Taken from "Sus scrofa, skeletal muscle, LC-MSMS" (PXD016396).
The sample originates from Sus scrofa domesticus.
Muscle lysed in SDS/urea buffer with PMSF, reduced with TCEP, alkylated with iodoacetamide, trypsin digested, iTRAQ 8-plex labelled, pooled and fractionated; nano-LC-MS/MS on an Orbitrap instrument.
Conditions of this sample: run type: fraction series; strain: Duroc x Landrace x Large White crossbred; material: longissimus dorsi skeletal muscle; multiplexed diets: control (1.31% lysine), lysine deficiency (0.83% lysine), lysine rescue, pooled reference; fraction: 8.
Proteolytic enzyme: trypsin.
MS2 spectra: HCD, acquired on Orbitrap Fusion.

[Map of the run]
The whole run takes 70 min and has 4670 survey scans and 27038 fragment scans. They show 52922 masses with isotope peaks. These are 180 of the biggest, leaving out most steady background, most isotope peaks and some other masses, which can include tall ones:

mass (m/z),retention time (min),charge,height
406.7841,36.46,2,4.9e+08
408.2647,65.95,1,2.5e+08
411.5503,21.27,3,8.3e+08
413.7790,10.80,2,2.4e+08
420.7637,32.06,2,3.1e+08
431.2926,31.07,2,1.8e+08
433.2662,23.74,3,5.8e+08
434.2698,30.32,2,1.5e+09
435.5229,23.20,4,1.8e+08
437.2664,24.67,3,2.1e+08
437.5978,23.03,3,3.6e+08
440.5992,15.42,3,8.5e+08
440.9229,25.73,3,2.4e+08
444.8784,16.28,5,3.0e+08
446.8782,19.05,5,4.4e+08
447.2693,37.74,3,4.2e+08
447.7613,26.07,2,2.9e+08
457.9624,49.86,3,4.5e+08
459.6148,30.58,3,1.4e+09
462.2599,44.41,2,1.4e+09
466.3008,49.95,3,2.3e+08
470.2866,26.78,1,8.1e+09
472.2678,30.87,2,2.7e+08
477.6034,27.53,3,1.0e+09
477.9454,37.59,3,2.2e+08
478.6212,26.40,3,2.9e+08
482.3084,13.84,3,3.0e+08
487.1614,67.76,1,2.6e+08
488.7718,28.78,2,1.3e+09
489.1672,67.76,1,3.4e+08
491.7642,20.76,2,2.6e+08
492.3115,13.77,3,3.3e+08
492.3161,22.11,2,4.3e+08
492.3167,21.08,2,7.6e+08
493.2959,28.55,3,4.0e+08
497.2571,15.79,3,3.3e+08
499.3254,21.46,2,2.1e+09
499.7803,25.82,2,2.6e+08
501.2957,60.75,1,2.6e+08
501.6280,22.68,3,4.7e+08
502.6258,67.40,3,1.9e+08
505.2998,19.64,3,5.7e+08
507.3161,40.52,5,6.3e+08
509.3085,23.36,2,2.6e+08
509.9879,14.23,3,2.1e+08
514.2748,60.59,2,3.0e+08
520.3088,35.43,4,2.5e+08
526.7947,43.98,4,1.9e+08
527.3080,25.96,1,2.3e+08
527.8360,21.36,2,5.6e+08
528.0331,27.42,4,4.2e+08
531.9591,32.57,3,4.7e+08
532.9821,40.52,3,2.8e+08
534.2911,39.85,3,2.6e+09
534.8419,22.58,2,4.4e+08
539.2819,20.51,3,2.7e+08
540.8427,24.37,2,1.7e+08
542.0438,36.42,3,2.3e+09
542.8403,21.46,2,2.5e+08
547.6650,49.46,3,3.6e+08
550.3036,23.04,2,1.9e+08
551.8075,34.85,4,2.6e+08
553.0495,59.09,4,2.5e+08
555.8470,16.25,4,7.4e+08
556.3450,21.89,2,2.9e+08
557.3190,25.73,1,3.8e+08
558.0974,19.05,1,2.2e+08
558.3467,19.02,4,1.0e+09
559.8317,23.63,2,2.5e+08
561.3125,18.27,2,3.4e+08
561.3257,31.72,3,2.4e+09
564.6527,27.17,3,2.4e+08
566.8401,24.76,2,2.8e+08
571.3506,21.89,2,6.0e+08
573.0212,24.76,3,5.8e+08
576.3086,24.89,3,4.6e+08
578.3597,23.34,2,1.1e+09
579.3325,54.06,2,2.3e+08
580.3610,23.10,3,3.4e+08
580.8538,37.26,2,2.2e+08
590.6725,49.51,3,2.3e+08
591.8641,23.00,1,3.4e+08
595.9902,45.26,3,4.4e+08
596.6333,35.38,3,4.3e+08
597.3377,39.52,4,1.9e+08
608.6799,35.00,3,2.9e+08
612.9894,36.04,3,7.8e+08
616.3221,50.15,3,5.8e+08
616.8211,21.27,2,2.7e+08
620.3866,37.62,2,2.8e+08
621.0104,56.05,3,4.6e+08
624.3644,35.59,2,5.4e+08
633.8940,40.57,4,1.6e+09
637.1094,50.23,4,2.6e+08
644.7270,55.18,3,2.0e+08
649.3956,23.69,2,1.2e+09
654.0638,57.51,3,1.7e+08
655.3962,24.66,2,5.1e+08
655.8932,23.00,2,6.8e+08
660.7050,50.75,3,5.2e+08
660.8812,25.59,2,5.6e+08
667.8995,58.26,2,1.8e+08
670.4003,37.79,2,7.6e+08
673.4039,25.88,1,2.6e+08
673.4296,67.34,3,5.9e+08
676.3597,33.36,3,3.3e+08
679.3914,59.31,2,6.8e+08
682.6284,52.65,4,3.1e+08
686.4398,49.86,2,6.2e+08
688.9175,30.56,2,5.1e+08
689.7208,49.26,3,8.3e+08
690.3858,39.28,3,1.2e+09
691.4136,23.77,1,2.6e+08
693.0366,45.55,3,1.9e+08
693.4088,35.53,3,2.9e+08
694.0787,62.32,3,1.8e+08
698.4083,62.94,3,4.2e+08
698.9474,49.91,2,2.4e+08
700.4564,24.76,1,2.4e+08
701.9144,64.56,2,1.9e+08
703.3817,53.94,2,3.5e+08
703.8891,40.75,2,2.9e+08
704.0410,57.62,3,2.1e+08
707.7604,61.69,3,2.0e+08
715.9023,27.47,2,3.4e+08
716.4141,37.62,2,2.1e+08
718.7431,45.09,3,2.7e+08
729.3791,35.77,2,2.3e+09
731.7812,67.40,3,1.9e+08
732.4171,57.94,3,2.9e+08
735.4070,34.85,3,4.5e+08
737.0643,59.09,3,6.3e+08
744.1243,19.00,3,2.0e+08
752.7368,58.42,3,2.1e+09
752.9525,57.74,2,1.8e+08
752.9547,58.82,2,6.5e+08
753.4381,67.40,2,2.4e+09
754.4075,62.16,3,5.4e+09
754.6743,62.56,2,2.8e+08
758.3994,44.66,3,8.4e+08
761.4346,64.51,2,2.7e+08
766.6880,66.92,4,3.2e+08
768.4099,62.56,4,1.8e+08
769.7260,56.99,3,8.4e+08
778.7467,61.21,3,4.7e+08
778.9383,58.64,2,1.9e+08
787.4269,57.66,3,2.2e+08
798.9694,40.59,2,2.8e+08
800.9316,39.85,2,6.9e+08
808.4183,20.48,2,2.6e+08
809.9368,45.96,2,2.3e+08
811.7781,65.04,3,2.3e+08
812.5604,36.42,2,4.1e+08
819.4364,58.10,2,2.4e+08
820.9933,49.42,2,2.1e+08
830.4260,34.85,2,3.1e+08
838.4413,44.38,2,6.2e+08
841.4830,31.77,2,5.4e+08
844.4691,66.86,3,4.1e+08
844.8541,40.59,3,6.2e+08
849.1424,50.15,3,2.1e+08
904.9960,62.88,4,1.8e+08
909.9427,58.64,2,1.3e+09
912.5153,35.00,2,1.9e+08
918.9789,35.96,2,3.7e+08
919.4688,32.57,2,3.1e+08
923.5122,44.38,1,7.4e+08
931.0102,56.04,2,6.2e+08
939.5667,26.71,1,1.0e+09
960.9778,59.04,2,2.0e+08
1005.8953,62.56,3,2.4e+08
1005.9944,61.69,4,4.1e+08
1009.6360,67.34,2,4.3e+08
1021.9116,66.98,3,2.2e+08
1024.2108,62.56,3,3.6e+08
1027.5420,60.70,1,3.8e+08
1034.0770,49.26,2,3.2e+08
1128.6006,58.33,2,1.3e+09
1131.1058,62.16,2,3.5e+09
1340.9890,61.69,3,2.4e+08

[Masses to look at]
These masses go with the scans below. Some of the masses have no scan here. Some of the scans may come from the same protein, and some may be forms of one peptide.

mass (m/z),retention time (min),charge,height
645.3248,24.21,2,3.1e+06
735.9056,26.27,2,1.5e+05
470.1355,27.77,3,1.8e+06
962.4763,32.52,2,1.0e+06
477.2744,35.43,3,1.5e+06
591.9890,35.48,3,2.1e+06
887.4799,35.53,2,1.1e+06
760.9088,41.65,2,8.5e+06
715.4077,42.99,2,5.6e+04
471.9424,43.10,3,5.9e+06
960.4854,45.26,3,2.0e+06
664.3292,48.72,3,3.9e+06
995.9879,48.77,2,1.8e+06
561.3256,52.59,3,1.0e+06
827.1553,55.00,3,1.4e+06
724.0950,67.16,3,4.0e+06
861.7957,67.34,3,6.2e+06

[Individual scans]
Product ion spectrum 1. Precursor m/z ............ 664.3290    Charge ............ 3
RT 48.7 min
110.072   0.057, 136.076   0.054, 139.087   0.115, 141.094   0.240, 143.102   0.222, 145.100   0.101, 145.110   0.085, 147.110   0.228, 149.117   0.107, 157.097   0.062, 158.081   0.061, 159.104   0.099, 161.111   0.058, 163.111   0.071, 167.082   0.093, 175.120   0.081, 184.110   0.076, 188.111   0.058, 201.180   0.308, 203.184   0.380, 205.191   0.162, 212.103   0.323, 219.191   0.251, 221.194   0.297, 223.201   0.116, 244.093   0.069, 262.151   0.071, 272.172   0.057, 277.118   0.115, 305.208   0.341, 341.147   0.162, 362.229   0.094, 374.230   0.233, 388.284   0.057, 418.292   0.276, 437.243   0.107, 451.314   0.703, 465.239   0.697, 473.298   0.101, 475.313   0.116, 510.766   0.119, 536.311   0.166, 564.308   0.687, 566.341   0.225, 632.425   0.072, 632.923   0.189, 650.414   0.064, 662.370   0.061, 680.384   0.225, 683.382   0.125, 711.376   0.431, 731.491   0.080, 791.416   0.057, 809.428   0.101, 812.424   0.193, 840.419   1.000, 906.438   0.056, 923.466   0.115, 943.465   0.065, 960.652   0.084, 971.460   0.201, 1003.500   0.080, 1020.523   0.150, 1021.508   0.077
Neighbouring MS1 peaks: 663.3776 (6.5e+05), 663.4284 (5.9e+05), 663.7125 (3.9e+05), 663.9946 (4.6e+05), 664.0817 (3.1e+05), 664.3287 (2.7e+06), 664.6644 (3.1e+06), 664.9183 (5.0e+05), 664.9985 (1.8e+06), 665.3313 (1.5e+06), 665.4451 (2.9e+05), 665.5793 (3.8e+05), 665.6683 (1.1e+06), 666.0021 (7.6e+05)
First choice: (itraq8)-C(cam)VFEMPNENDK(itraq8) - 0.99
Source protein: Vesicle-associated membrane protein-associated protein A (VAPA, A0A5G2RB73)
Ion assignments:
110.072   0.057 = ?, 136.076   0.054 = ?, 139.087   0.115 = ?, 141.094   0.240 = ?, 143.102   0.222 = ?, 145.100   0.101 = ?, 145.110   0.085 = ?, 147.110   0.228 = ?, 149.117   0.107 = ?, 157.097   0.062 = ?, 158.081   0.061 = ?, 159.104   0.099 = ?, 161.111   0.058 = ?, 163.111   0.071 = ?, 167.082   0.093 = ?, 175.120   0.081 = ?, 184.110   0.076 = ?, 188.111   0.058 = ?, 201.180   0.308 = ?, 203.184   0.380 = ?, 205.191   0.162 = ?, 212.103   0.323 = PN internal, 219.191   0.251 = ?, 221.194   0.297 = ?, 223.201   0.116 = ?, 244.093   0.069 = NE internal, 262.151   0.071 = ?, 272.172   0.057 = ?, 277.118   0.115 = FE internal, 305.208   0.341 = ?, 341.147   0.162 = PNE internal, 362.229   0.094 = ?, 374.230   0.233 = ?, 388.284   0.057 = ?, 418.292   0.276 = ?, 437.243   0.107 = a1, 451.314   0.703 = y1, 465.239   0.697 = b1, 473.298   0.101 = ?, 475.313   0.116 = ?, 510.766   0.119 = y6^2+, 536.311   0.166 = a2, 564.308   0.687 = b2, 566.341   0.225 = y2, 632.425   0.072 = ?, 632.923   0.189 = ?, 650.414   0.064 = ?, 662.370   0.061 = y3-H2O, 680.384   0.225 = y3, 683.382   0.125 = a3, 711.376   0.431 = b3, 731.491   0.080 = ?, 791.416   0.057 = y4-H2O, 809.428   0.101 = y4, 812.424   0.193 = a4, 840.419   1.000 = b4, 906.438   0.056 = y5-NH3, 923.466   0.115 = y5, 943.465   0.065 = a5, 960.652   0.084 = ?, 971.460   0.201 = b5, 1003.500   0.080 = y6-NH3, 1020.523   0.150 = y6, 1021.508   0.077 = ?

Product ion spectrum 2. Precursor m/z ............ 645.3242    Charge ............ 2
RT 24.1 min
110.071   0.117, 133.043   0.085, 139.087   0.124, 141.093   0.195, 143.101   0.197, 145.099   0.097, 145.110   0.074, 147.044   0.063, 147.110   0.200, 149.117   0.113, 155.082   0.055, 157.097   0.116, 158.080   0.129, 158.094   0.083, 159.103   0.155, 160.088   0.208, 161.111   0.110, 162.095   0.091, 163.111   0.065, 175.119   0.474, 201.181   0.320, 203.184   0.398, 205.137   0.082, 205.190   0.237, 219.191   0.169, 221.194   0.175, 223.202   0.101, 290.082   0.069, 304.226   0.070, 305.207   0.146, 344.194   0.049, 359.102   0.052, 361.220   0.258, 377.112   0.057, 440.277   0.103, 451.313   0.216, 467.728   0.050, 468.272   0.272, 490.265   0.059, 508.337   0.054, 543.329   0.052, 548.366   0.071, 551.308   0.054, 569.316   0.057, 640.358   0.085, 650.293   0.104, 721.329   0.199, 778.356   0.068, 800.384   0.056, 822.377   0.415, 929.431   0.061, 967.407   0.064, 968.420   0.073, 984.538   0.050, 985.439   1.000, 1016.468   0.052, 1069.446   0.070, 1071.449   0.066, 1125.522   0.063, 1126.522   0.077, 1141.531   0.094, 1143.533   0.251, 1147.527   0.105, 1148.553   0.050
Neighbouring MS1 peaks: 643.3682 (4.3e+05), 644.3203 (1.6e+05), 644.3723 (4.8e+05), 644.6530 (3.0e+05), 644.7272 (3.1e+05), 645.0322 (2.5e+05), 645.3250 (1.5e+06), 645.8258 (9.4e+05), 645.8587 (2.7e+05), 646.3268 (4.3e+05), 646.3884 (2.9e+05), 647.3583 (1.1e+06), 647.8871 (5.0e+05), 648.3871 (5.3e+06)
First choice: (itraq8)-YTAC(cam)ESVR - 0.99
Source protein: Prothrombin (F2, Q19AZ8)
Ion assignments:
110.071   0.117 = ?, 133.043   0.085 = C(cam) immonium, 139.087   0.124 = ?, 141.093   0.195 = ?, 143.101   0.197 = ?, 145.099   0.097 = ?, 145.110   0.074 = ?, 147.044   0.063 = ?, 147.110   0.200 = ?, 149.117   0.113 = ?, 155.082   0.055 = ?, 157.097   0.116 = ?, 158.080   0.129 = ?, 158.094   0.083 = y1-NH3, 159.103   0.155 = ?, 160.088   0.208 = ?, 161.111   0.110 = ?, 162.095   0.091 = ?, 163.111   0.065 = ?, 175.119   0.474 = y1, 201.181   0.320 = ?, 203.184   0.398 = ?, 205.137   0.082 = ?, 205.190   0.237 = ?, 219.191   0.169 = ?, 221.194   0.175 = ?, 223.202   0.101 = ?, 290.082   0.069 = ?, 304.226   0.070 = ?, 305.207   0.146 = ?, 344.194   0.049 = y3-NH3, 359.102   0.052 = C(cam)ES-H2O internal, 361.220   0.258 = y3, 377.112   0.057 = C(cam)ES internal, 440.277   0.103 = a1, 451.313   0.216 = ?, 467.728   0.050 = ?, 468.272   0.272 = b1, 490.265   0.059 = y4, 508.337   0.054 = ?, 543.329   0.052 = ?, 548.366   0.071 = ?, 551.308   0.054 = b2-H2O, 569.316   0.057 = b2, 640.358   0.085 = b3, 650.293   0.104 = y5, 721.329   0.199 = y6, 778.356   0.068 = ?, 800.384   0.056 = b4, 822.377   0.415 = y7, 929.431   0.061 = b5, 967.407   0.064 = ?, 968.420   0.073 = ?, 984.538   0.050 = ?, 985.439   1.000 = ?, 1016.468   0.052 = b6, 1069.446   0.070 = ?, 1071.449   0.066 = ?, 1125.522   0.063 = ?, 1126.522   0.077 = ?, 1141.531   0.094 = ?, 1143.533   0.251 = ?, 1147.527   0.105 = ?, 1148.553   0.050 = ?

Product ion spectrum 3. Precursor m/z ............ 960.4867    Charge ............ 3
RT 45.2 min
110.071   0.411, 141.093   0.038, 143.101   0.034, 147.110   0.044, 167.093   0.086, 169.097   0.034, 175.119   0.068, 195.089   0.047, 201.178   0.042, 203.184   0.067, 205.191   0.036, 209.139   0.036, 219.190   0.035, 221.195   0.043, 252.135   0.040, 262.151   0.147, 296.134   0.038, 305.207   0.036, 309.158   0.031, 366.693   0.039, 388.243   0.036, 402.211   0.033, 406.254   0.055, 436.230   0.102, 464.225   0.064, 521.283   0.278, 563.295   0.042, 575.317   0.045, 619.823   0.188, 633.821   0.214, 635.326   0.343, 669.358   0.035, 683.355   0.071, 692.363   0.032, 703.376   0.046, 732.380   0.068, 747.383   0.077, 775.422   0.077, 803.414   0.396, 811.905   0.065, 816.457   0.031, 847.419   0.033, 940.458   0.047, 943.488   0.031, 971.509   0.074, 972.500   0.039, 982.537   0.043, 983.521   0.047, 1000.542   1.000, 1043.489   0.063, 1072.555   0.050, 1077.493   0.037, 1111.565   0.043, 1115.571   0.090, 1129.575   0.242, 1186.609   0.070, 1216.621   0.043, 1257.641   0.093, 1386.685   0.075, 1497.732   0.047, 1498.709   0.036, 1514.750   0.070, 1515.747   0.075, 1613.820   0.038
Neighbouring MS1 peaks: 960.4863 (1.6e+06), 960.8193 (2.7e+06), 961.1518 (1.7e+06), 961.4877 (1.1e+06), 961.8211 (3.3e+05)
First choice: (itraq8)-TDNPAPATGHVQEAADPSLQALESR - 0.99
Source protein: Aminoacyl tRNA synthase complex-interacting multifunctional protein 2 (AIMP2, A0A8D0X0B6)
Ion assignments:
110.071   0.411 = H immonium, 141.093   0.038 = ?, 143.101   0.034 = ?, 147.110   0.044 = ?, 167.093   0.086 = GH-CO internal, 169.097   0.034 = PA internal, 175.119   0.068 = y1, 195.089   0.047 = GH internal, 201.178   0.042 = ?, 203.184   0.067 = ?, 205.191   0.036 = ?, 209.139   0.036 = ?, 219.190   0.035 = ?, 221.195   0.043 = ?, 252.135   0.040 = ?, 262.151   0.147 = y2, 296.134   0.038 = TGH internal, 305.207   0.036 = ?, 309.158   0.031 = ?, 366.693   0.039 = ?, 388.243   0.036 = ?, 402.211   0.033 = ?, 406.254   0.055 = b1, 436.230   0.102 = ?, 464.225   0.064 = PATGH internal, 521.283   0.278 = b2, 563.295   0.042 = PATGHV internal, 575.317   0.045 = y5, 619.823   0.188 = ?, 633.821   0.214 = b10^2+, 635.326   0.343 = b3, 669.358   0.035 = ?, 683.355   0.071 = b11^2+, 692.363   0.032 = ?, 703.376   0.046 = y6, 732.380   0.068 = b4, 747.383   0.077 = b12^2+, 775.422   0.077 = a5, 803.414   0.396 = b5, 811.905   0.065 = b13^2+, 816.457   0.031 = y7, 847.419   0.033 = b14^2+, 940.458   0.047 = b16^2+, 943.488   0.031 = ?, 971.509   0.074 = b7, 972.500   0.039 = ?, 982.537   0.043 = y9-H2O, 983.521   0.047 = y9-NH3, 1000.542   1.000 = y9, 1043.489   0.063 = ?, 1072.555   0.050 = b8, 1077.493   0.037 = ?, 1111.565   0.043 = b9-H2O, 1115.571   0.090 = y10, 1129.575   0.242 = b9, 1186.609   0.070 = y11, 1216.621   0.043 = ?, 1257.641   0.093 = y12, 1386.685   0.075 = y13, 1497.732   0.047 = y14-NH3, 1498.709   0.036 = ?, 1514.750   0.070 = y14, 1515.747   0.075 = y14 M+1, 1613.820   0.038 = y15

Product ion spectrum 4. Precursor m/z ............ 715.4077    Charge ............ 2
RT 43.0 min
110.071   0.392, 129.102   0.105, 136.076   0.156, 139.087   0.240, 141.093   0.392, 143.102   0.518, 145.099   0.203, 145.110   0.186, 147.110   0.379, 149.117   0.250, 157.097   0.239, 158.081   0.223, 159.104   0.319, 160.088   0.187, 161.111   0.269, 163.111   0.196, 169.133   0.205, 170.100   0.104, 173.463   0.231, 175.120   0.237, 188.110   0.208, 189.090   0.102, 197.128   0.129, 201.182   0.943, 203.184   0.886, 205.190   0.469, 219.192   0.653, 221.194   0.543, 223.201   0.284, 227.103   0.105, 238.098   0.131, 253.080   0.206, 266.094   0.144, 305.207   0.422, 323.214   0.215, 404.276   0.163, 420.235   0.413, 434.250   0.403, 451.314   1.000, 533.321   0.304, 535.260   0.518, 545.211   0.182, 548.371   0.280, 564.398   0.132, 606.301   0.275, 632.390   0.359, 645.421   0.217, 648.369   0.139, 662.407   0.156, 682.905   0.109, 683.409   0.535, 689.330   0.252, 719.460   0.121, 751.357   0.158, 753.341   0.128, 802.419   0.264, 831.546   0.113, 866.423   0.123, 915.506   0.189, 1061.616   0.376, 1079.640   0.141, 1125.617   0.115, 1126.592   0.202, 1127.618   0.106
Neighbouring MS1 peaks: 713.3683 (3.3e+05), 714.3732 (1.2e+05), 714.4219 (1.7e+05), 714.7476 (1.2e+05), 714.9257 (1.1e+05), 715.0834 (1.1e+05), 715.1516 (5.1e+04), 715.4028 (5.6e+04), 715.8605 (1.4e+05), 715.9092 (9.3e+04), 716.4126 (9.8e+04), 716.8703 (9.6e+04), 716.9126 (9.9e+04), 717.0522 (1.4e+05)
First choice: (itraq8)-DDAM(ox)LLK(itraq8) - 0.90
Source protein: 60 kDa heat shock protein, mitochondrial (F1SMZ7)
Ion assignments:
110.071   0.392 = ?, 129.102   0.105 = ?, 136.076   0.156 = ?, 139.087   0.240 = ?, 141.093   0.392 = ?, 143.102   0.518 = ?, 145.099   0.203 = ?, 145.110   0.186 = ?, 147.110   0.379 = ?, 149.117   0.250 = ?, 157.097   0.239 = ?, 158.081   0.223 = ?, 159.104   0.319 = ?, 160.088   0.187 = ?, 161.111   0.269 = ?, 163.111   0.196 = ?, 169.133   0.205 = ?, 170.100   0.104 = ?, 173.463   0.231 = ?, 175.120   0.237 = ?, 188.110   0.208 = ?, 189.090   0.102 = ?, 197.128   0.129 = ?, 201.182   0.943 = ?, 203.184   0.886 = ?, 205.190   0.469 = ?, 219.192   0.653 = ?, 221.194   0.543 = ?, 223.201   0.284 = ?, 227.103   0.105 = ?, 238.098   0.131 = ?, 253.080   0.206 = ?, 266.094   0.144 = ?, 305.207   0.422 = ?, 323.214   0.215 = ?, 404.276   0.163 = ?, 420.235   0.413 = b1, 434.250   0.403 = ?, 451.314   1.000 = y1, 533.321   0.304 = ?, 535.260   0.518 = b2, 545.211   0.182 = ?, 548.371   0.280 = ?, 564.398   0.132 = y2, 606.301   0.275 = b3, 632.390   0.359 = ?, 645.421   0.217 = ?, 648.369   0.139 = ?, 662.407   0.156 = ?, 682.905   0.109 = ?, 683.409   0.535 = precursor-CH4SO^2+, 689.330   0.252 = ?, 719.460   0.121 = ?, 751.357   0.158 = ?, 753.341   0.128 = b4, 802.419   0.264 = b5-CH4SO, 831.546   0.113 = ?, 866.423   0.123 = b5, 915.506   0.189 = b6-CH4SO, 1061.616   0.376 = ?, 1079.640   0.141 = ?, 1125.617   0.115 = ?, 1126.592   0.202 = ?, 1127.618   0.106 = ?

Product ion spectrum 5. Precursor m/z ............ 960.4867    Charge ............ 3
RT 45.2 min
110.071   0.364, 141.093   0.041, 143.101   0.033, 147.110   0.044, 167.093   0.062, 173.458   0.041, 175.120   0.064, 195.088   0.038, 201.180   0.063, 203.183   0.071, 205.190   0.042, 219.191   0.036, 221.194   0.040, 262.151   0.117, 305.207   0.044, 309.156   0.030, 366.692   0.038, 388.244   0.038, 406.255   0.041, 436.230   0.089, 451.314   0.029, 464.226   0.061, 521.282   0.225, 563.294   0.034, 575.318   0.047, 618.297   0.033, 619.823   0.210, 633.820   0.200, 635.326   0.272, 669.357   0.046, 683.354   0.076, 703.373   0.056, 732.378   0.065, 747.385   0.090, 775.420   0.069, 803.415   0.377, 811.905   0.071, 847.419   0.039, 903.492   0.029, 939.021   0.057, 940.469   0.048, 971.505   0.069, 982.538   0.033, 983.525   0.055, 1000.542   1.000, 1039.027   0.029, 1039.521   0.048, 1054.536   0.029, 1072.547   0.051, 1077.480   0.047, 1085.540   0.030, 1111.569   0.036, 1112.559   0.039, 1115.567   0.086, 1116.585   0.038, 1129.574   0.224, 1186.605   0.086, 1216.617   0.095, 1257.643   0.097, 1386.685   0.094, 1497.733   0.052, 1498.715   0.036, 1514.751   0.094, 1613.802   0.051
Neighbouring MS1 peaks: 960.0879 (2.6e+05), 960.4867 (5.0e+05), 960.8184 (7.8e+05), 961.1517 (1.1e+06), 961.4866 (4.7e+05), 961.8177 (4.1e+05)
Same precursor as scan 3 and at about the same time. Recurring here: scan 3's y6, y9, y10, y11, y12, y13, y14 and y15.
First choice: (itraq8)-TDNPAPATGHVQEAADPSLQALESR - 0.99
Source protein: Aminoacyl tRNA synthase complex-interacting multifunctional protein 2 (AIMP2, A0A8D0X0B6)
Ion assignments:
110.071   0.364 = H immonium, 141.093   0.041 = ?, 143.101   0.033 = ?, 147.110   0.044 = ?, 167.093   0.062 = GH-CO internal, 173.458   0.041 = ?, 175.120   0.064 = y1, 195.088   0.038 = GH internal, 201.180   0.063 = ?, 203.183   0.071 = ?, 205.190   0.042 = ?, 219.191   0.036 = ?, 221.194   0.040 = ?, 262.151   0.117 = y2, 305.207   0.044 = ?, 309.156   0.030 = ?, 366.692   0.038 = ?, 388.244   0.038 = ?, 406.255   0.041 = b1, 436.230   0.089 = ?, 451.314   0.029 = ?, 464.226   0.061 = PATGH internal, 521.282   0.225 = b2, 563.294   0.034 = PATGHV internal, 575.318   0.047 = y5, 618.297   0.033 = b3-NH3, 619.823   0.210 = ?, 633.820   0.200 = b10^2+, 635.326   0.272 = b3, 669.357   0.046 = ?, 683.354   0.076 = b11^2+, 703.373   0.056 = y6, 732.378   0.065 = b4, 747.385   0.090 = b12^2+, 775.420   0.069 = a5, 803.415   0.377 = b5, 811.905   0.071 = b13^2+, 847.419   0.039 = b14^2+, 903.492   0.029 = y8, 939.021   0.057 = ?, 940.469   0.048 = b16^2+, 971.505   0.069 = b7, 982.538   0.033 = y9-H2O, 983.525   0.055 = y9-NH3, 1000.542   1.000 = y9, 1039.027   0.029 = y20^2+, 1039.521   0.048 = y20^2+ M+1, 1054.536   0.029 = b8-H2O, 1072.547   0.051 = b8, 1077.480   0.047 = ?, 1085.540   0.030 = ?, 1111.569   0.036 = b9-H2O, 1112.559   0.039 = b9-NH3, 1115.567   0.086 = y10, 1116.585   0.038 = ?, 1129.574   0.224 = b9, 1186.605   0.086 = y11, 1216.617   0.095 = ?, 1257.643   0.097 = y12, 1386.685   0.094 = y13, 1497.733   0.052 = y14-NH3, 1498.715   0.036 = ?, 1514.751   0.094 = y14, 1613.802   0.051 = y15

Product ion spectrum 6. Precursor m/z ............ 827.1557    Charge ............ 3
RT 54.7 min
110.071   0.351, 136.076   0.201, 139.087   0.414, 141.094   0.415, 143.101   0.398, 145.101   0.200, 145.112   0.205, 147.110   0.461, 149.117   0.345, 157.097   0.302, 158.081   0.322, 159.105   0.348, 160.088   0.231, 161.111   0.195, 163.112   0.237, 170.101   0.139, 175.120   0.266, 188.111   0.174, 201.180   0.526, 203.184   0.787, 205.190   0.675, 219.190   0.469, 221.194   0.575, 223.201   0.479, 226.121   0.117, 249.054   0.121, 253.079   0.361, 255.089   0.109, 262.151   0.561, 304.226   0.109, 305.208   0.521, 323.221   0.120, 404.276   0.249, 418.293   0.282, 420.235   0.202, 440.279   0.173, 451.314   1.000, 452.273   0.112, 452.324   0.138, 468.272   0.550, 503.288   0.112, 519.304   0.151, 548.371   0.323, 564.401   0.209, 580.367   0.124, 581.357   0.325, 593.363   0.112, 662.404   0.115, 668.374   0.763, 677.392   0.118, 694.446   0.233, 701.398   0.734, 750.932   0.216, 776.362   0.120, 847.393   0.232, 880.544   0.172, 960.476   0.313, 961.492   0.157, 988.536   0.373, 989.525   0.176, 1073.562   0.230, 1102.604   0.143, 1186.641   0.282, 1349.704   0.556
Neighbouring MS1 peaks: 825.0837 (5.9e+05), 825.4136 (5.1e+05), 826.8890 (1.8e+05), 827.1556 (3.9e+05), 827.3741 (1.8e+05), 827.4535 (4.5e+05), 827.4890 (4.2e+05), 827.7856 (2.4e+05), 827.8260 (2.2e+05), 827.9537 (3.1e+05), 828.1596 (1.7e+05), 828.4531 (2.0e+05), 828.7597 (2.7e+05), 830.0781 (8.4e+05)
First choice: (itraq8)-FK(itraq8)GPFTDVVTTNLK(itraq8) - 0.90
Source protein: Vesicle-associated membrane protein-associated protein A (VAPA, A0A5G2RB73)
Ion assignments:
110.071   0.351 = ?, 136.076   0.201 = ?, 139.087   0.414 = ?, 141.094   0.415 = ?, 143.101   0.398 = ?, 145.101   0.200 = ?, 145.112   0.205 = ?, 147.110   0.461 = ?, 149.117   0.345 = ?, 157.097   0.302 = ?, 158.081   0.322 = ?, 159.105   0.348 = ?, 160.088   0.231 = ?, 161.111   0.195 = ?, 163.112   0.237 = ?, 170.101   0.139 = ?, 175.120   0.266 = ?, 188.111   0.174 = ?, 201.180   0.526 = ?, 203.184   0.787 = ?, 205.190   0.675 = ?, 219.190   0.469 = ?, 221.194   0.575 = ?, 223.201   0.479 = ?, 226.121   0.117 = ?, 249.054   0.121 = ?, 253.079   0.361 = ?, 255.089   0.109 = ?, 262.151   0.561 = ?, 304.226   0.109 = ?, 305.208   0.521 = cleaved tag, 323.221   0.120 = ?, 404.276   0.249 = ?, 418.293   0.282 = ?, 420.235   0.202 = ?, 440.279   0.173 = ?, 451.314   1.000 = y1, 452.273   0.112 = b1, 452.324   0.138 = ?, 468.272   0.550 = ?, 503.288   0.112 = ?, 519.304   0.151 = ?, 548.371   0.323 = ?, 564.401   0.209 = y2, 580.367   0.124 = ?, 581.357   0.325 = ?, 593.363   0.112 = b5^2+, 662.404   0.115 = ?, 668.374   0.763 = ?, 677.392   0.118 = ?, 694.446   0.233 = ?, 701.398   0.734 = b7^2+, 750.932   0.216 = b8^2+, 776.362   0.120 = ?, 847.393   0.232 = ?, 880.544   0.172 = y5, 960.476   0.313 = ?, 961.492   0.157 = ?, 988.536   0.373 = ?, 989.525   0.176 = ?, 1073.562   0.230 = ?, 1102.604   0.143 = ?, 1186.641   0.282 = ?, 1349.704   0.556 = ?

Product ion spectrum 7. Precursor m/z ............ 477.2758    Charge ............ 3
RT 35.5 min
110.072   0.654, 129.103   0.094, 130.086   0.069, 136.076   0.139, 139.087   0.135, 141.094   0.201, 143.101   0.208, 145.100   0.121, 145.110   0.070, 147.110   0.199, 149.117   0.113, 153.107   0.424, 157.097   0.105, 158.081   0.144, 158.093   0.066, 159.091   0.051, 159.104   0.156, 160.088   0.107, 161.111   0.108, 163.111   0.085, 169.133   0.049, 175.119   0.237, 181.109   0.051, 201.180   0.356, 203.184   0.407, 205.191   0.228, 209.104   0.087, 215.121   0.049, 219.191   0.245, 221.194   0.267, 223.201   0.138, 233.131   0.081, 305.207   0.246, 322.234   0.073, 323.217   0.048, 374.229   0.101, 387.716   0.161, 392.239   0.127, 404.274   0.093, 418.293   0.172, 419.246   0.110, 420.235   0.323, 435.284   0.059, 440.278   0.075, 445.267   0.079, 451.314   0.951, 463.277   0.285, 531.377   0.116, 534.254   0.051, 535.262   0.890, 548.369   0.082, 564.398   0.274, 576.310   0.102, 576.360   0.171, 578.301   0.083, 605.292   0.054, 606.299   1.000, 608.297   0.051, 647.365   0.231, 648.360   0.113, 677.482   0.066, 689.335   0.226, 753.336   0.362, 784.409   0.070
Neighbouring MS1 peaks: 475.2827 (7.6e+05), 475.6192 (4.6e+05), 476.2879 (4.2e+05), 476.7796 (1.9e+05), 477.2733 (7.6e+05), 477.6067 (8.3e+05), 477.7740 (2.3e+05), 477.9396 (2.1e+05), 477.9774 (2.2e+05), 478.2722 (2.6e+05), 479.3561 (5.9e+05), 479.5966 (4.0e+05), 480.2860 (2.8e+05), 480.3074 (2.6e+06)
Same neutral mass as scan 4, in a different charge state, but 7 min earlier. Shared peaks include scan 4's b1, b2, b3, b4, y1 and y2.
First choice: (itraq8)-DDAM(ox)LLK(itraq8) - 0.99
Source protein: 60 kDa heat shock protein, mitochondrial (F1SMZ7)
Ion assignments:
110.072   0.654 = ?, 129.103   0.094 = ?, 130.086   0.069 = ?, 136.076   0.139 = ?, 139.087   0.135 = ?, 141.094   0.201 = ?, 143.101   0.208 = ?, 145.100   0.121 = ?, 145.110   0.070 = ?, 147.110   0.199 = ?, 149.117   0.113 = ?, 153.107   0.424 = ?, 157.097   0.105 = ?, 158.081   0.144 = ?, 158.093   0.066 = ?, 159.091   0.051 = ?, 159.104   0.156 = ?, 160.088   0.107 = ?, 161.111   0.108 = ?, 163.111   0.085 = ?, 169.133   0.049 = ?, 175.119   0.237 = ?, 181.109   0.051 = ?, 201.180   0.356 = ?, 203.184   0.407 = ?, 205.191   0.228 = ?, 209.104   0.087 = ?, 215.121   0.049 = ?, 219.191   0.245 = ?, 221.194   0.267 = ?, 223.201   0.138 = ?, 233.131   0.081 = ?, 305.207   0.246 = ?, 322.234   0.073 = ?, 323.217   0.048 = ?, 374.229   0.101 = ?, 387.716   0.161 = ?, 392.239   0.127 = a1, 404.274   0.093 = ?, 418.293   0.172 = ?, 419.246   0.110 = ?, 420.235   0.323 = b1, 435.284   0.059 = ?, 440.278   0.075 = ?, 445.267   0.079 = ?, 451.314   0.951 = y1, 463.277   0.285 = ?, 531.377   0.116 = ?, 534.254   0.051 = ?, 535.262   0.890 = b2, 548.369   0.082 = ?, 564.398   0.274 = y2, 576.310   0.102 = ?, 576.360   0.171 = ?, 578.301   0.083 = a3, 605.292   0.054 = ?, 606.299   1.000 = b3, 608.297   0.051 = ?, 647.365   0.231 = ?, 648.360   0.113 = ?, 677.482   0.066 = y3, 689.335   0.226 = b4-CH4SO, 753.336   0.362 = b4, 784.409   0.070 = ?

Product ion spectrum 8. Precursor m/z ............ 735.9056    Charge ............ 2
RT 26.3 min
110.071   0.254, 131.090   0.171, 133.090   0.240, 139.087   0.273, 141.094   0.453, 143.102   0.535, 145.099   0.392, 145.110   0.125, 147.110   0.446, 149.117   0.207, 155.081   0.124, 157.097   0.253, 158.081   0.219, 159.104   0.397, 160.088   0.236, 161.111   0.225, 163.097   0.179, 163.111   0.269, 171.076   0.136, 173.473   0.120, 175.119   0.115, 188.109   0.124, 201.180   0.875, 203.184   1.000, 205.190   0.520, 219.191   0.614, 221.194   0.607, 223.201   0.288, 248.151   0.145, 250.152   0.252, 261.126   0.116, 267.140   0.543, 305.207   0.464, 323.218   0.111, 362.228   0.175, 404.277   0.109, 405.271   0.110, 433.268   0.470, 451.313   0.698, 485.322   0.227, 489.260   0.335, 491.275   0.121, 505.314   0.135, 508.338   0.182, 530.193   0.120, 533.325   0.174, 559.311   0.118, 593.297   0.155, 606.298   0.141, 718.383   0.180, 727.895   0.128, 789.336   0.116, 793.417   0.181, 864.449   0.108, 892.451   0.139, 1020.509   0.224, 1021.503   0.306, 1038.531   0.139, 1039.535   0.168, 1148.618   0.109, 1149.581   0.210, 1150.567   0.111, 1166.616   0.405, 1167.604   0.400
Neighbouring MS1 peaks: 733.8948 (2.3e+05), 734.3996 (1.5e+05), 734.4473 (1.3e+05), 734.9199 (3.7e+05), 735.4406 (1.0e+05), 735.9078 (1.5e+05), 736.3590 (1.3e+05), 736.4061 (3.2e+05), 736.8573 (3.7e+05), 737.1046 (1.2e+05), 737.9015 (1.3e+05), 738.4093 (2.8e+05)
First choice: none found

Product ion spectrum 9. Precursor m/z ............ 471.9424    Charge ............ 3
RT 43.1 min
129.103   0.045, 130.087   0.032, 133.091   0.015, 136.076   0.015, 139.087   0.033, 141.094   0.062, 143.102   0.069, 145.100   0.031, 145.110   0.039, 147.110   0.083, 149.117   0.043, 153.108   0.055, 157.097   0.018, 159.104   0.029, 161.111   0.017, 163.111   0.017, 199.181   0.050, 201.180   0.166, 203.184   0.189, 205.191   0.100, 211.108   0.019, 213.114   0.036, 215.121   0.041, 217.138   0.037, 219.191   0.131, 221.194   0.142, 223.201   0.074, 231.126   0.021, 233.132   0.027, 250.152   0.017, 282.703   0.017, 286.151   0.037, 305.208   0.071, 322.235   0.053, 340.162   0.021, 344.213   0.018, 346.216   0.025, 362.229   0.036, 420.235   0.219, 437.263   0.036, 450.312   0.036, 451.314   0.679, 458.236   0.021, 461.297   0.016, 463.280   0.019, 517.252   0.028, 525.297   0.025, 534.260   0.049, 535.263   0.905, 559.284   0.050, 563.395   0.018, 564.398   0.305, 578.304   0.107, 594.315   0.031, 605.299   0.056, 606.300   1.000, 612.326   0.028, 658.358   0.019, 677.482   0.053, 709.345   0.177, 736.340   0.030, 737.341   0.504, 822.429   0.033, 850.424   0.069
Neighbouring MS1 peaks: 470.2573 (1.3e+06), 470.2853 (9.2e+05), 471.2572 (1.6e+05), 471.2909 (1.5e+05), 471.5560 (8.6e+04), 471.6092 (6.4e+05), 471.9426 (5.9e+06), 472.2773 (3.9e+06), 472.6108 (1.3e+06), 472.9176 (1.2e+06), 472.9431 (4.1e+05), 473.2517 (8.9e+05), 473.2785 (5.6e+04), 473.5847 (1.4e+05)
Relative to scan 4, this peptide measures about 16.00 Da lighter. The peaks in common include scan 4's b1, b2, b3, y1 and y2. Moved by the same mass: that scan's b4 to 737.34, b5 to 850.42.
First choice: (itraq8)-DDAMLLK(itraq8) - 0.98
Source protein: 60 kDa heat shock protein, mitochondrial (F1SMZ7)
Ion assignments:
129.103   0.045 = ?, 130.087   0.032 = ?, 133.091   0.015 = ?, 136.076   0.015 = ?, 139.087   0.033 = ?, 141.094   0.062 = ?, 143.102   0.069 = ?, 145.100   0.031 = ?, 145.110   0.039 = ?, 147.110   0.083 = ?, 149.117   0.043 = ?, 153.108   0.055 = ?, 157.097   0.018 = ?, 159.104   0.029 = ?, 161.111   0.017 = ?, 163.111   0.017 = ?, 199.181   0.050 = ?, 201.180   0.166 = ?, 203.184   0.189 = ?, 205.191   0.100 = ?, 211.108   0.019 = ?, 213.114   0.036 = ?, 215.121   0.041 = ?, 217.138   0.037 = ?, 219.191   0.131 = ?, 221.194   0.142 = ?, 223.201   0.074 = ?, 231.126   0.021 = ?, 233.132   0.027 = ?, 250.152   0.017 = ?, 282.703   0.017 = y2^2+, 286.151   0.037 = ?, 305.208   0.071 = ?, 322.235   0.053 = ?, 340.162   0.021 = ?, 344.213   0.018 = ?, 346.216   0.025 = ?, 362.229   0.036 = ?, 420.235   0.219 = b1, 437.263   0.036 = ?, 450.312   0.036 = ?, 451.314   0.679 = y1, 458.236   0.021 = ?, 461.297   0.016 = ?, 463.280   0.019 = ?, 517.252   0.028 = b2-H2O, 525.297   0.025 = ?, 534.260   0.049 = ?, 535.263   0.905 = b2, 559.284   0.050 = ?, 563.395   0.018 = ?, 564.398   0.305 = y2, 578.304   0.107 = a3, 594.315   0.031 = ?, 605.299   0.056 = ?, 606.300   1.000 = b3, 612.326   0.028 = ?, 658.358   0.019 = ?, 677.482   0.053 = y3, 709.345   0.177 = a4, 736.340   0.030 = ?, 737.341   0.504 = b4, 822.429   0.033 = a5, 850.424   0.069 = b5

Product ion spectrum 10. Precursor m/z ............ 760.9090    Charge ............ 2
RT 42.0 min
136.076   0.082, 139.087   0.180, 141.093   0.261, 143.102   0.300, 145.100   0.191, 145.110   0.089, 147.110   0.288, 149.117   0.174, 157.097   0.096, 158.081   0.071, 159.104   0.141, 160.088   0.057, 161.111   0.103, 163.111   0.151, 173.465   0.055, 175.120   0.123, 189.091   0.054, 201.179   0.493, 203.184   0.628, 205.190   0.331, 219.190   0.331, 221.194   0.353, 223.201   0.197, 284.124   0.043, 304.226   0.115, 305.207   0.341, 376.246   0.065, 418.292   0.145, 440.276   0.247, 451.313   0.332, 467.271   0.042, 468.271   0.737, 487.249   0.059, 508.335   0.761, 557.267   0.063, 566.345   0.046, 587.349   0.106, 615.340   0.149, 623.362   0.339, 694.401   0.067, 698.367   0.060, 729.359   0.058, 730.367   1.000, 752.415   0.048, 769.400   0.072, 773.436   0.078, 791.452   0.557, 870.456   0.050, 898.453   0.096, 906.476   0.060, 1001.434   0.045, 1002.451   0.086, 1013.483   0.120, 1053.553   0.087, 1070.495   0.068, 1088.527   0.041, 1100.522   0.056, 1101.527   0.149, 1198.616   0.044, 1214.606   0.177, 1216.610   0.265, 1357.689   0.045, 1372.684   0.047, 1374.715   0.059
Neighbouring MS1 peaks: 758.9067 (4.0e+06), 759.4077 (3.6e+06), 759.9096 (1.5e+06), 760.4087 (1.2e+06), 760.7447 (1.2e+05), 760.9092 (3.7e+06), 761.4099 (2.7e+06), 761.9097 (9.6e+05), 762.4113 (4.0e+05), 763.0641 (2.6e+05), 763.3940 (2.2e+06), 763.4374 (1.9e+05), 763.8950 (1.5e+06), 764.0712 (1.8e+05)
First choice: (itraq8)-YPFDADGK(itraq8) - 0.80 or (itraq8)-YFPDADGK(itraq8) - 0.15
The peaks leave doubt about the order of one residue pair.
Source protein: C2H2-type domain-containing protein (A0A8D0QGE4), if the peptide is right
Ion assignments (first sequence):
136.076   0.082 = Y immonium, 139.087   0.180 = ?, 141.093   0.261 = ?, 143.102   0.300 = ?, 145.100   0.191 = ?, 145.110   0.089 = ?, 147.110   0.288 = ?, 149.117   0.174 = ?, 157.097   0.096 = ?, 158.081   0.071 = ?, 159.104   0.141 = ?, 160.088   0.057 = ?, 161.111   0.103 = ?, 163.111   0.151 = ?, 173.465   0.055 = ?, 175.120   0.123 = ?, 189.091   0.054 = ?, 201.179   0.493 = ?, 203.184   0.628 = ?, 205.190   0.331 = ?, 219.190   0.331 = ?, 221.194   0.353 = ?, 223.201   0.197 = ?, 284.124   0.043 = ?, 304.226   0.115 = ?, 305.207   0.341 = cleaved tag, 376.246   0.065 = ?, 418.292   0.145 = ?, 440.276   0.247 = a1, 451.313   0.332 = y1, 467.271   0.042 = ?, 468.271   0.737 = b1, 487.249   0.059 = ?, 508.335   0.761 = y2, 557.267   0.063 = ?, 566.345   0.046 = ?, 587.349   0.106 = ?, 615.340   0.149 = ?, 623.362   0.339 = y3, 694.401   0.067 = y4, 698.367   0.060 = ?, 729.359   0.058 = ?, 730.367   1.000 = ?, 752.415   0.048 = ?, 769.400   0.072 = ?, 773.436   0.078 = ?, 791.452   0.557 = ?, 870.456   0.050 = a5, 898.453   0.096 = b5, 906.476   0.060 = ?, 1001.434   0.045 = ?, 1002.451   0.086 = ?, 1013.483   0.120 = b6, 1053.553   0.087 = y7, 1070.495   0.068 = b7, 1088.527   0.041 = ?, 1100.522   0.056 = ?, 1101.527   0.149 = ?, 1198.616   0.044 = ?, 1214.606   0.177 = ?, 1216.610   0.265 = ?, 1357.689   0.045 = ?, 1372.684   0.047 = ?, 1374.715   0.059 = ?

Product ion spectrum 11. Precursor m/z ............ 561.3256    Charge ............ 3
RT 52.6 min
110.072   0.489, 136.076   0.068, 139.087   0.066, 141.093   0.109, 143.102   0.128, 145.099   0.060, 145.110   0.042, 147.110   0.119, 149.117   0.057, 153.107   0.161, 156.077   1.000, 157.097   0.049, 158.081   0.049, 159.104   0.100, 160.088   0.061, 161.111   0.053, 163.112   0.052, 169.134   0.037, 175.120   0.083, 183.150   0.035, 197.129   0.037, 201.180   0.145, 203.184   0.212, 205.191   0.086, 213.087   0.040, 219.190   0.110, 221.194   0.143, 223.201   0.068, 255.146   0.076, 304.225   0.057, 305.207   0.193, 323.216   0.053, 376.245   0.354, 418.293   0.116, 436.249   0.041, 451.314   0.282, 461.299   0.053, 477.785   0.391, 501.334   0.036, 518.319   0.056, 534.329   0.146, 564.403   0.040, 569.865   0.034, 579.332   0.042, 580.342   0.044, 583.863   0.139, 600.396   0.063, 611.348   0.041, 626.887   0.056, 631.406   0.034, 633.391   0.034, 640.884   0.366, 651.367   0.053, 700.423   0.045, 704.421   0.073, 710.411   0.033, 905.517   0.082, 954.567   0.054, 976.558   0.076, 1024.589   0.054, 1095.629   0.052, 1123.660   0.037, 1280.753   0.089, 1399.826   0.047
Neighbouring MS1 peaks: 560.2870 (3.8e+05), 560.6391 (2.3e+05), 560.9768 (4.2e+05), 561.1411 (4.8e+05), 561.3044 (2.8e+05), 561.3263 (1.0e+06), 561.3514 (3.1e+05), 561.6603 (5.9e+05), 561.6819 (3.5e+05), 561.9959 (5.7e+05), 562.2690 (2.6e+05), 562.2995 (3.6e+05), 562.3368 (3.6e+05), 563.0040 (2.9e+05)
First choice: (itraq8)-APIRPDIVNFVH - 0.99
Source protein: Large ribosomal subunit protein uL4 (RPL4, A0A0B8RT95)
Ion assignments:
110.072   0.489 = H immonium, 136.076   0.068 = ?, 139.087   0.066 = ?, 141.093   0.109 = ?, 143.102   0.128 = ?, 145.099   0.060 = ?, 145.110   0.042 = ?, 147.110   0.119 = ?, 149.117   0.057 = ?, 153.107   0.161 = ?, 156.077   1.000 = y1, 157.097   0.049 = ?, 158.081   0.049 = ?, 159.104   0.100 = ?, 160.088   0.061 = ?, 161.111   0.053 = ?, 163.112   0.052 = ?, 169.134   0.037 = ?, 175.120   0.083 = ?, 183.150   0.035 = ?, 197.129   0.037 = ?, 201.180   0.145 = ?, 203.184   0.212 = ?, 205.191   0.086 = ?, 213.087   0.040 = PD internal, 219.190   0.110 = ?, 221.194   0.143 = ?, 223.201   0.068 = ?, 255.146   0.076 = y2, 304.225   0.057 = ?, 305.207   0.193 = ?, 323.216   0.053 = ?, 376.245   0.354 = b1, 418.293   0.116 = ?, 436.249   0.041 = y11^3+, 451.314   0.282 = ?, 461.299   0.053 = ?, 477.785   0.391 = b6^2+, 501.334   0.036 = ?, 518.319   0.056 = ?, 534.329   0.146 = b7^2+, 564.403   0.040 = ?, 569.865   0.034 = ?, 579.332   0.042 = ?, 580.342   0.044 = ?, 583.863   0.139 = b8^2+, 600.396   0.063 = ?, 611.348   0.041 = ?, 626.887   0.056 = ?, 631.406   0.034 = ?, 633.391   0.034 = ?, 640.884   0.366 = b9^2+, 651.367   0.053 = ?, 700.423   0.045 = ?, 704.421   0.073 = ?, 710.411   0.033 = ?, 905.517   0.082 = ?, 954.567   0.054 = b6, 976.558   0.076 = ?, 1024.589   0.054 = ?, 1095.629   0.052 = ?, 1123.660   0.037 = ?, 1280.753   0.089 = b9, 1399.826   0.047 = ?

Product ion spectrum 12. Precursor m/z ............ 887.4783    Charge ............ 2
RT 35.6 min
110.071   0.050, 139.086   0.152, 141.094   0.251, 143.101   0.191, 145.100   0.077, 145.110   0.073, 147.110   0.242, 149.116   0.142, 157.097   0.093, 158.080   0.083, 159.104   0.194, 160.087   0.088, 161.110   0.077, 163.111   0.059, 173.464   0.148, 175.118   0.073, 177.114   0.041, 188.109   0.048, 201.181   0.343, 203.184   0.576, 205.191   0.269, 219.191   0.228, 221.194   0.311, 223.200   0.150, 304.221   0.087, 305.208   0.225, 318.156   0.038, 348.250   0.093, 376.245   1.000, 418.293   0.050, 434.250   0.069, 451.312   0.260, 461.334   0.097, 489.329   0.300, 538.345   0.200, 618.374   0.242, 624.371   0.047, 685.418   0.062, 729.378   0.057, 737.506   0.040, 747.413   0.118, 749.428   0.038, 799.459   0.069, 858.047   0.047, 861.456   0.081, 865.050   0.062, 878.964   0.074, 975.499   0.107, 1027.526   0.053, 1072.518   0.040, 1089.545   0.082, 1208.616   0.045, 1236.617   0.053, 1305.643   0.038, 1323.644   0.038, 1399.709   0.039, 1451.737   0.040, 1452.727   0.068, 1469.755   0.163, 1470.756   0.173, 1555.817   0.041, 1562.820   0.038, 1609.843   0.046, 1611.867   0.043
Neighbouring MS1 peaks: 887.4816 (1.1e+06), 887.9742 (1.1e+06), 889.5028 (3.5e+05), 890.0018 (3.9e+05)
First choice: (itraq8)-AIEENNNFSK(itraq8) - 0.50 or (itraq8)-ALEENNNFSK(itraq8) - 0.50
These differ only by I and L, which have the same mass.
Source protein: Stathmin (STMN1, Q6DUB7)
Ion assignments (first sequence):
110.071   0.050 = ?, 139.086   0.152 = ?, 141.094   0.251 = ?, 143.101   0.191 = ?, 145.100   0.077 = ?, 145.110   0.073 = ?, 147.110   0.242 = ?, 149.116   0.142 = ?, 157.097   0.093 = ?, 158.080   0.083 = ?, 159.104   0.194 = ?, 160.087   0.088 = ?, 161.110   0.077 = ?, 163.111   0.059 = ?, 173.464   0.148 = ?, 175.118   0.073 = ?, 177.114   0.041 = ?, 188.109   0.048 = ?, 201.181   0.343 = ?, 203.184   0.576 = ?, 205.191   0.269 = ?, 219.191   0.228 = ?, 221.194   0.311 = ?, 223.200   0.150 = ?, 304.221   0.087 = ?, 305.208   0.225 = ?, 318.156   0.038 = ?, 348.250   0.093 = a1, 376.245   1.000 = b1, 418.293   0.050 = ?, 434.250   0.069 = ?, 451.312   0.260 = y1, 461.334   0.097 = a2, 489.329   0.300 = b2, 538.345   0.200 = y2, 618.374   0.242 = b3, 624.371   0.047 = ?, 685.418   0.062 = y3, 729.378   0.057 = ?, 737.506   0.040 = ?, 747.413   0.118 = b4, 749.428   0.038 = ?, 799.459   0.069 = y4, 858.047   0.047 = ?, 861.456   0.081 = b5, 865.050   0.062 = ?, 878.964   0.074 = precursor-NH3^2+, 975.499   0.107 = b6, 1027.526   0.053 = y6, 1072.518   0.040 = b7-NH3, 1089.545   0.082 = b7, 1208.616   0.045 = a8, 1236.617   0.053 = b8, 1305.643   0.038 = b9-H2O, 1323.644   0.038 = b9, 1399.709   0.039 = ?, 1451.737   0.040 = ?, 1452.727   0.068 = ?, 1469.755   0.163 = ?, 1470.756   0.173 = ?, 1555.817   0.041 = ?, 1562.820   0.038 = ?, 1609.843   0.046 = ?, 1611.867   0.043 = ?

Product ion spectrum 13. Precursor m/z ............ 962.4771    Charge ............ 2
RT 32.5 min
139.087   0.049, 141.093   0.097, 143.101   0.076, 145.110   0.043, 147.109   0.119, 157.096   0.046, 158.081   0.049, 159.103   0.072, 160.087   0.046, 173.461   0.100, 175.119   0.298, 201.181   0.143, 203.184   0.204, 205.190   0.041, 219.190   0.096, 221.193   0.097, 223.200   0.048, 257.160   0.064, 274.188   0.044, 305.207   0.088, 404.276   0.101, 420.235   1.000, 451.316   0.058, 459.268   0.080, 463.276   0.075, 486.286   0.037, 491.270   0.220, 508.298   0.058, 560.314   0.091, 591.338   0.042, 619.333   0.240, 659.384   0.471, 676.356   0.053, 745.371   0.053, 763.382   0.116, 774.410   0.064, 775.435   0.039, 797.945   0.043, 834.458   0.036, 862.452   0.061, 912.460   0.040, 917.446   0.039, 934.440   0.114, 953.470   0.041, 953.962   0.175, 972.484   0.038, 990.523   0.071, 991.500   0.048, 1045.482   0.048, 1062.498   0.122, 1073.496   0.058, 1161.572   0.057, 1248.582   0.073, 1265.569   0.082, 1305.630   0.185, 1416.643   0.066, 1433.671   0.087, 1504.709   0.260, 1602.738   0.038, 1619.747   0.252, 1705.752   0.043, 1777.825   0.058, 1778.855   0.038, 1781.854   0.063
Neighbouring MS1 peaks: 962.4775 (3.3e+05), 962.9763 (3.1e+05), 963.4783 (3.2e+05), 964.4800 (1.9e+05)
First choice: (itraq8)-DAQGSVQC(cam)DVTGQVR - 0.99
Source protein: Major vault protein (MVP, A0A4X1TW99)
Ion assignments:
139.087   0.049 = ?, 141.093   0.097 = ?, 143.101   0.076 = ?, 145.110   0.043 = ?, 147.109   0.119 = ?, 157.096   0.046 = ?, 158.081   0.049 = ?, 159.103   0.072 = ?, 160.087   0.046 = ?, 173.461   0.100 = ?, 175.119   0.298 = y1, 201.181   0.143 = ?, 203.184   0.204 = ?, 205.190   0.041 = ?, 219.190   0.096 = ?, 221.193   0.097 = ?, 223.200   0.048 = ?, 257.160   0.064 = y2-NH3, 274.188   0.044 = y2, 305.207   0.088 = ?, 404.276   0.101 = ?, 420.235   1.000 = b1, 451.316   0.058 = ?, 459.268   0.080 = y4, 463.276   0.075 = a2, 486.286   0.037 = ?, 491.270   0.220 = b2, 508.298   0.058 = ?, 560.314   0.091 = y5, 591.338   0.042 = a3, 619.333   0.240 = b3, 659.384   0.471 = y6, 676.356   0.053 = b4, 745.371   0.053 = b5-H2O, 763.382   0.116 = b5, 774.410   0.064 = y7, 775.435   0.039 = ?, 797.945   0.043 = ?, 834.458   0.036 = a6, 862.452   0.061 = b6, 912.460   0.040 = ?, 917.446   0.039 = ?, 934.440   0.114 = y8, 953.470   0.041 = precursor-H2O^2+, 953.962   0.175 = precursor-NH3^2+, 972.484   0.038 = ?, 990.523   0.071 = b7, 991.500   0.048 = ?, 1045.482   0.048 = y9-NH3, 1062.498   0.122 = y9, 1073.496   0.058 = ?, 1161.572   0.057 = y10, 1248.582   0.073 = y11, 1265.569   0.082 = b9, 1305.630   0.185 = y12, 1416.643   0.066 = y13-NH3, 1433.671   0.087 = y13, 1504.709   0.260 = y14, 1602.738   0.038 = ?, 1619.747   0.252 = ?, 1705.752   0.043 = ?, 1777.825   0.058 = ?, 1778.855   0.038 = ?, 1781.854   0.063 = ?

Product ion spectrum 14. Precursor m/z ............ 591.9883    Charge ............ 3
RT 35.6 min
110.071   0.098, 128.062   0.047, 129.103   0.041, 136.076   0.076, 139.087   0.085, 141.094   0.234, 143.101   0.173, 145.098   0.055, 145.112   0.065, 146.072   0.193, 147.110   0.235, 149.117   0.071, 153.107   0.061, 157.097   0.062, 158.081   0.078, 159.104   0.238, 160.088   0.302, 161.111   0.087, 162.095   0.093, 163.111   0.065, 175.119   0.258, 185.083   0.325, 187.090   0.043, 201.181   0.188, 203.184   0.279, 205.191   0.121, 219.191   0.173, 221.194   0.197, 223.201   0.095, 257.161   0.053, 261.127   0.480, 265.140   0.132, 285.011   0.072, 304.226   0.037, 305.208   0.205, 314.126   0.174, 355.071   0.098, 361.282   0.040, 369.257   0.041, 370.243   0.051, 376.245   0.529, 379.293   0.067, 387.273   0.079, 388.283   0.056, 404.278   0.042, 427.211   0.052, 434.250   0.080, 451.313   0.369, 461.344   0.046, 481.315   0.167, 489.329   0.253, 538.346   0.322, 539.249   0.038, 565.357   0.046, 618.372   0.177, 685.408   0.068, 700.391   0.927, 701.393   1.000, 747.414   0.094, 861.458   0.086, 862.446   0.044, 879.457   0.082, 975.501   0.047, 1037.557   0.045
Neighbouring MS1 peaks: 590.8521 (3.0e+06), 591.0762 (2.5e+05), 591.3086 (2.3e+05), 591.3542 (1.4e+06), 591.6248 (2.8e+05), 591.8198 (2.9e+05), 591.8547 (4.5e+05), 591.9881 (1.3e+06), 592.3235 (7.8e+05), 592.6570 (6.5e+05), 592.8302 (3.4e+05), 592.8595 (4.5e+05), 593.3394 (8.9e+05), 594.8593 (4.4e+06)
First choice: (itraq8)-AIEENNNFSK(itraq8) - 0.50 or (itraq8)-ALEENNNFSK(itraq8) - 0.50
These differ only by I and L, which have the same mass.
Source protein: Stathmin (STMN1, Q6DUB7)
Ion assignments (first sequence):
110.071   0.098 = ?, 128.062   0.047 = ?, 129.103   0.041 = ?, 136.076   0.076 = ?, 139.087   0.085 = ?, 141.094   0.234 = ?, 143.101   0.173 = ?, 145.098   0.055 = ?, 145.112   0.065 = ?, 146.072   0.193 = ?, 147.110   0.235 = ?, 149.117   0.071 = ?, 153.107   0.061 = ?, 157.097   0.062 = ?, 158.081   0.078 = ?, 159.104   0.238 = ?, 160.088   0.302 = ?, 161.111   0.087 = ?, 162.095   0.093 = ?, 163.111   0.065 = ?, 175.119   0.258 = ?, 185.083   0.325 = ?, 187.090   0.043 = ?, 201.181   0.188 = ?, 203.184   0.279 = ?, 205.191   0.121 = ?, 219.191   0.173 = ?, 221.194   0.197 = ?, 223.201   0.095 = ?, 257.161   0.053 = ?, 261.127   0.480 = ?, 265.140   0.132 = ?, 285.011   0.072 = ?, 304.226   0.037 = ?, 305.208   0.205 = cleaved tag, 314.126   0.174 = ?, 355.071   0.098 = ?, 361.282   0.040 = ?, 369.257   0.041 = ?, 370.243   0.051 = ?, 376.245   0.529 = b1, 379.293   0.067 = ?, 387.273   0.079 = ?, 388.283   0.056 = ?, 404.278   0.042 = ?, 427.211   0.052 = ?, 434.250   0.080 = ?, 451.313   0.369 = y1, 461.344   0.046 = ?, 481.315   0.167 = ?, 489.329   0.253 = b2, 538.346   0.322 = y2, 539.249   0.038 = ?, 565.357   0.046 = ?, 618.372   0.177 = b3, 685.408   0.068 = y3, 700.391   0.927 = ?, 701.393   1.000 = ?, 747.414   0.094 = b4, 861.458   0.086 = b5, 862.446   0.044 = ?, 879.457   0.082 = ?, 975.501   0.047 = b6, 1037.557   0.045 = ?

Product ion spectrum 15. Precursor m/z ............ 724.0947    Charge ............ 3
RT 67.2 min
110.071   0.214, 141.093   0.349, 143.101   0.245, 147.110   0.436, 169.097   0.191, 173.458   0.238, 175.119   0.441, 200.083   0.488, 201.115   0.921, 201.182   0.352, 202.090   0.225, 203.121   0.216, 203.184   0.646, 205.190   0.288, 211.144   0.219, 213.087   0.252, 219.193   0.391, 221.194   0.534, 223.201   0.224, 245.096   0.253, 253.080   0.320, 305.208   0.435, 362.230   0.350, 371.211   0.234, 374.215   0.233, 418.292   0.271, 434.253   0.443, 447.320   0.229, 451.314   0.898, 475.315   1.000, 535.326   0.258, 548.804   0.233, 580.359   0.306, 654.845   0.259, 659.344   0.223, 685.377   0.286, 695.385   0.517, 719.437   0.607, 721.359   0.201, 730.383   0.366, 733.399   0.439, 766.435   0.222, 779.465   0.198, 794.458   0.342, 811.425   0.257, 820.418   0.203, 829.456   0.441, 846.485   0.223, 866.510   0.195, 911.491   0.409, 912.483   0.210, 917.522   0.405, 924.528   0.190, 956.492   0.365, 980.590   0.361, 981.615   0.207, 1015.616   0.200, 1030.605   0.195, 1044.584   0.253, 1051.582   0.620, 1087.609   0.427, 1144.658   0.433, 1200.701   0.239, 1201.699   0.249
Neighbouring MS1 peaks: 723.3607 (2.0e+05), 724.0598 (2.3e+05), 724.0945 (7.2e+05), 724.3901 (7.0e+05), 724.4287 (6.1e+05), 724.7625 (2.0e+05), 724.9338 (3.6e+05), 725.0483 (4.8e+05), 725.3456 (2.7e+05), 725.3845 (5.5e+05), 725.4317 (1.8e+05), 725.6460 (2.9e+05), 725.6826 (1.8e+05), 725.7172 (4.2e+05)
First choice: (itraq8)-GLPFFGQVLLVDEK(itraq8) - 0.99
Source protein: PZP alpha-2-macroglobulin like (PZP, A0A8D0PV72)
Ion assignments:
110.071   0.214 = ?, 141.093   0.349 = ?, 143.101   0.245 = ?, 147.110   0.436 = ?, 169.097   0.191 = ?, 173.458   0.238 = ?, 175.119   0.441 = ?, 200.083   0.488 = ?, 201.115   0.921 = ?, 201.182   0.352 = ?, 202.090   0.225 = ?, 203.121   0.216 = ?, 203.184   0.646 = ?, 205.190   0.288 = ?, 211.144   0.219 = ?, 213.087   0.252 = ?, 219.193   0.391 = ?, 221.194   0.534 = ?, 223.201   0.224 = ?, 245.096   0.253 = ?, 253.080   0.320 = ?, 305.208   0.435 = ?, 362.230   0.350 = b1, 371.211   0.234 = ?, 374.215   0.233 = ?, 418.292   0.271 = ?, 434.253   0.443 = ?, 447.320   0.229 = a2, 451.314   0.898 = y1, 475.315   1.000 = b2, 535.326   0.258 = ?, 548.804   0.233 = ?, 580.359   0.306 = y2, 654.845   0.259 = ?, 659.344   0.223 = ?, 685.377   0.286 = ?, 695.385   0.517 = y3, 719.437   0.607 = b4, 721.359   0.201 = ?, 730.383   0.366 = ?, 733.399   0.439 = ?, 766.435   0.222 = ?, 779.465   0.198 = ?, 794.458   0.342 = y4, 811.425   0.257 = ?, 820.418   0.203 = ?, 829.456   0.441 = ?, 846.485   0.223 = ?, 866.510   0.195 = b5, 911.491   0.409 = ?, 912.483   0.210 = ?, 917.522   0.405 = ?, 924.528   0.190 = ?, 956.492   0.365 = ?, 980.590   0.361 = ?, 981.615   0.207 = ?, 1015.616   0.200 = ?, 1030.605   0.195 = ?, 1044.584   0.253 = ?, 1051.582   0.620 = b7, 1087.609   0.427 = ?, 1144.658   0.433 = ?, 1200.701   0.239 = ?, 1201.699   0.249 = ?

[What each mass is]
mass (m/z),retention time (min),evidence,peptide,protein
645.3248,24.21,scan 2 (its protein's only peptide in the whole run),(itraq8)-YTAC(cam)ESVR,F2 (rests on one peptide)
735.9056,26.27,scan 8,not assigned,-
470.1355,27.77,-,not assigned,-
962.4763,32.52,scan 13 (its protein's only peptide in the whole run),(itraq8)-DAQGSVQC(cam)DVTGQVR,MVP (rests on one peptide)
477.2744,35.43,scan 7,(itraq8)-DDAM(ox)LLK(itraq8),"60 kDa heat shock protein, mitochondrial (F1SMZ7)"
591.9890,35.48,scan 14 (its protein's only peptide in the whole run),(itraq8)-AIEENNNFSK(itraq8) (I or L uncertain),STMN1 (rests on one peptide)
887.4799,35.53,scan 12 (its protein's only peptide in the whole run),(itraq8)-AIEENNNFSK(itraq8) (I or L uncertain),STMN1 (rests on one peptide)
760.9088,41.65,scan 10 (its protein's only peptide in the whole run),(itraq8)-YPFDADGK(itraq8) (uncertain),"C2H2-type domain-containing protein (A0A8D0QGE4), if the peptide is right (rests on one peptide)"
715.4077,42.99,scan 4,(itraq8)-DDAM(ox)LLK(itraq8),"60 kDa heat shock protein, mitochondrial (F1SMZ7)"
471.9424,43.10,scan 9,(itraq8)-DDAMLLK(itraq8),"60 kDa heat shock protein, mitochondrial (F1SMZ7)"
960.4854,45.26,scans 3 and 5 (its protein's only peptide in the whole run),(itraq8)-TDNPAPATGHVQEAADPSLQALESR,AIMP2 (rests on one peptide)
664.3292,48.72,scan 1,(itraq8)-C(cam)VFEMPNENDK(itraq8),VAPA
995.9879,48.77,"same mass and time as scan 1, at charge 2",(itraq8)-C(cam)VFEMPNENDK(itraq8),VAPA
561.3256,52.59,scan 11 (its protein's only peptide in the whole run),(itraq8)-APIRPDIVNFVH,RPL4 (rests on one peptide)
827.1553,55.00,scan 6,(itraq8)-FK(itraq8)GPFTDVVTTNLK(itraq8),VAPA
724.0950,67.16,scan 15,(itraq8)-GLPFFGQVLLVDEK(itraq8),PZP
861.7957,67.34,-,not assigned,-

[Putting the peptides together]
- Scans 1 and 6: 2 peptides of Vesicle-associated membrane protein-associated protein A (VAPA, A0A5G2RB73). These scans cover residues 25-38 and 128-138 of its 303 residues.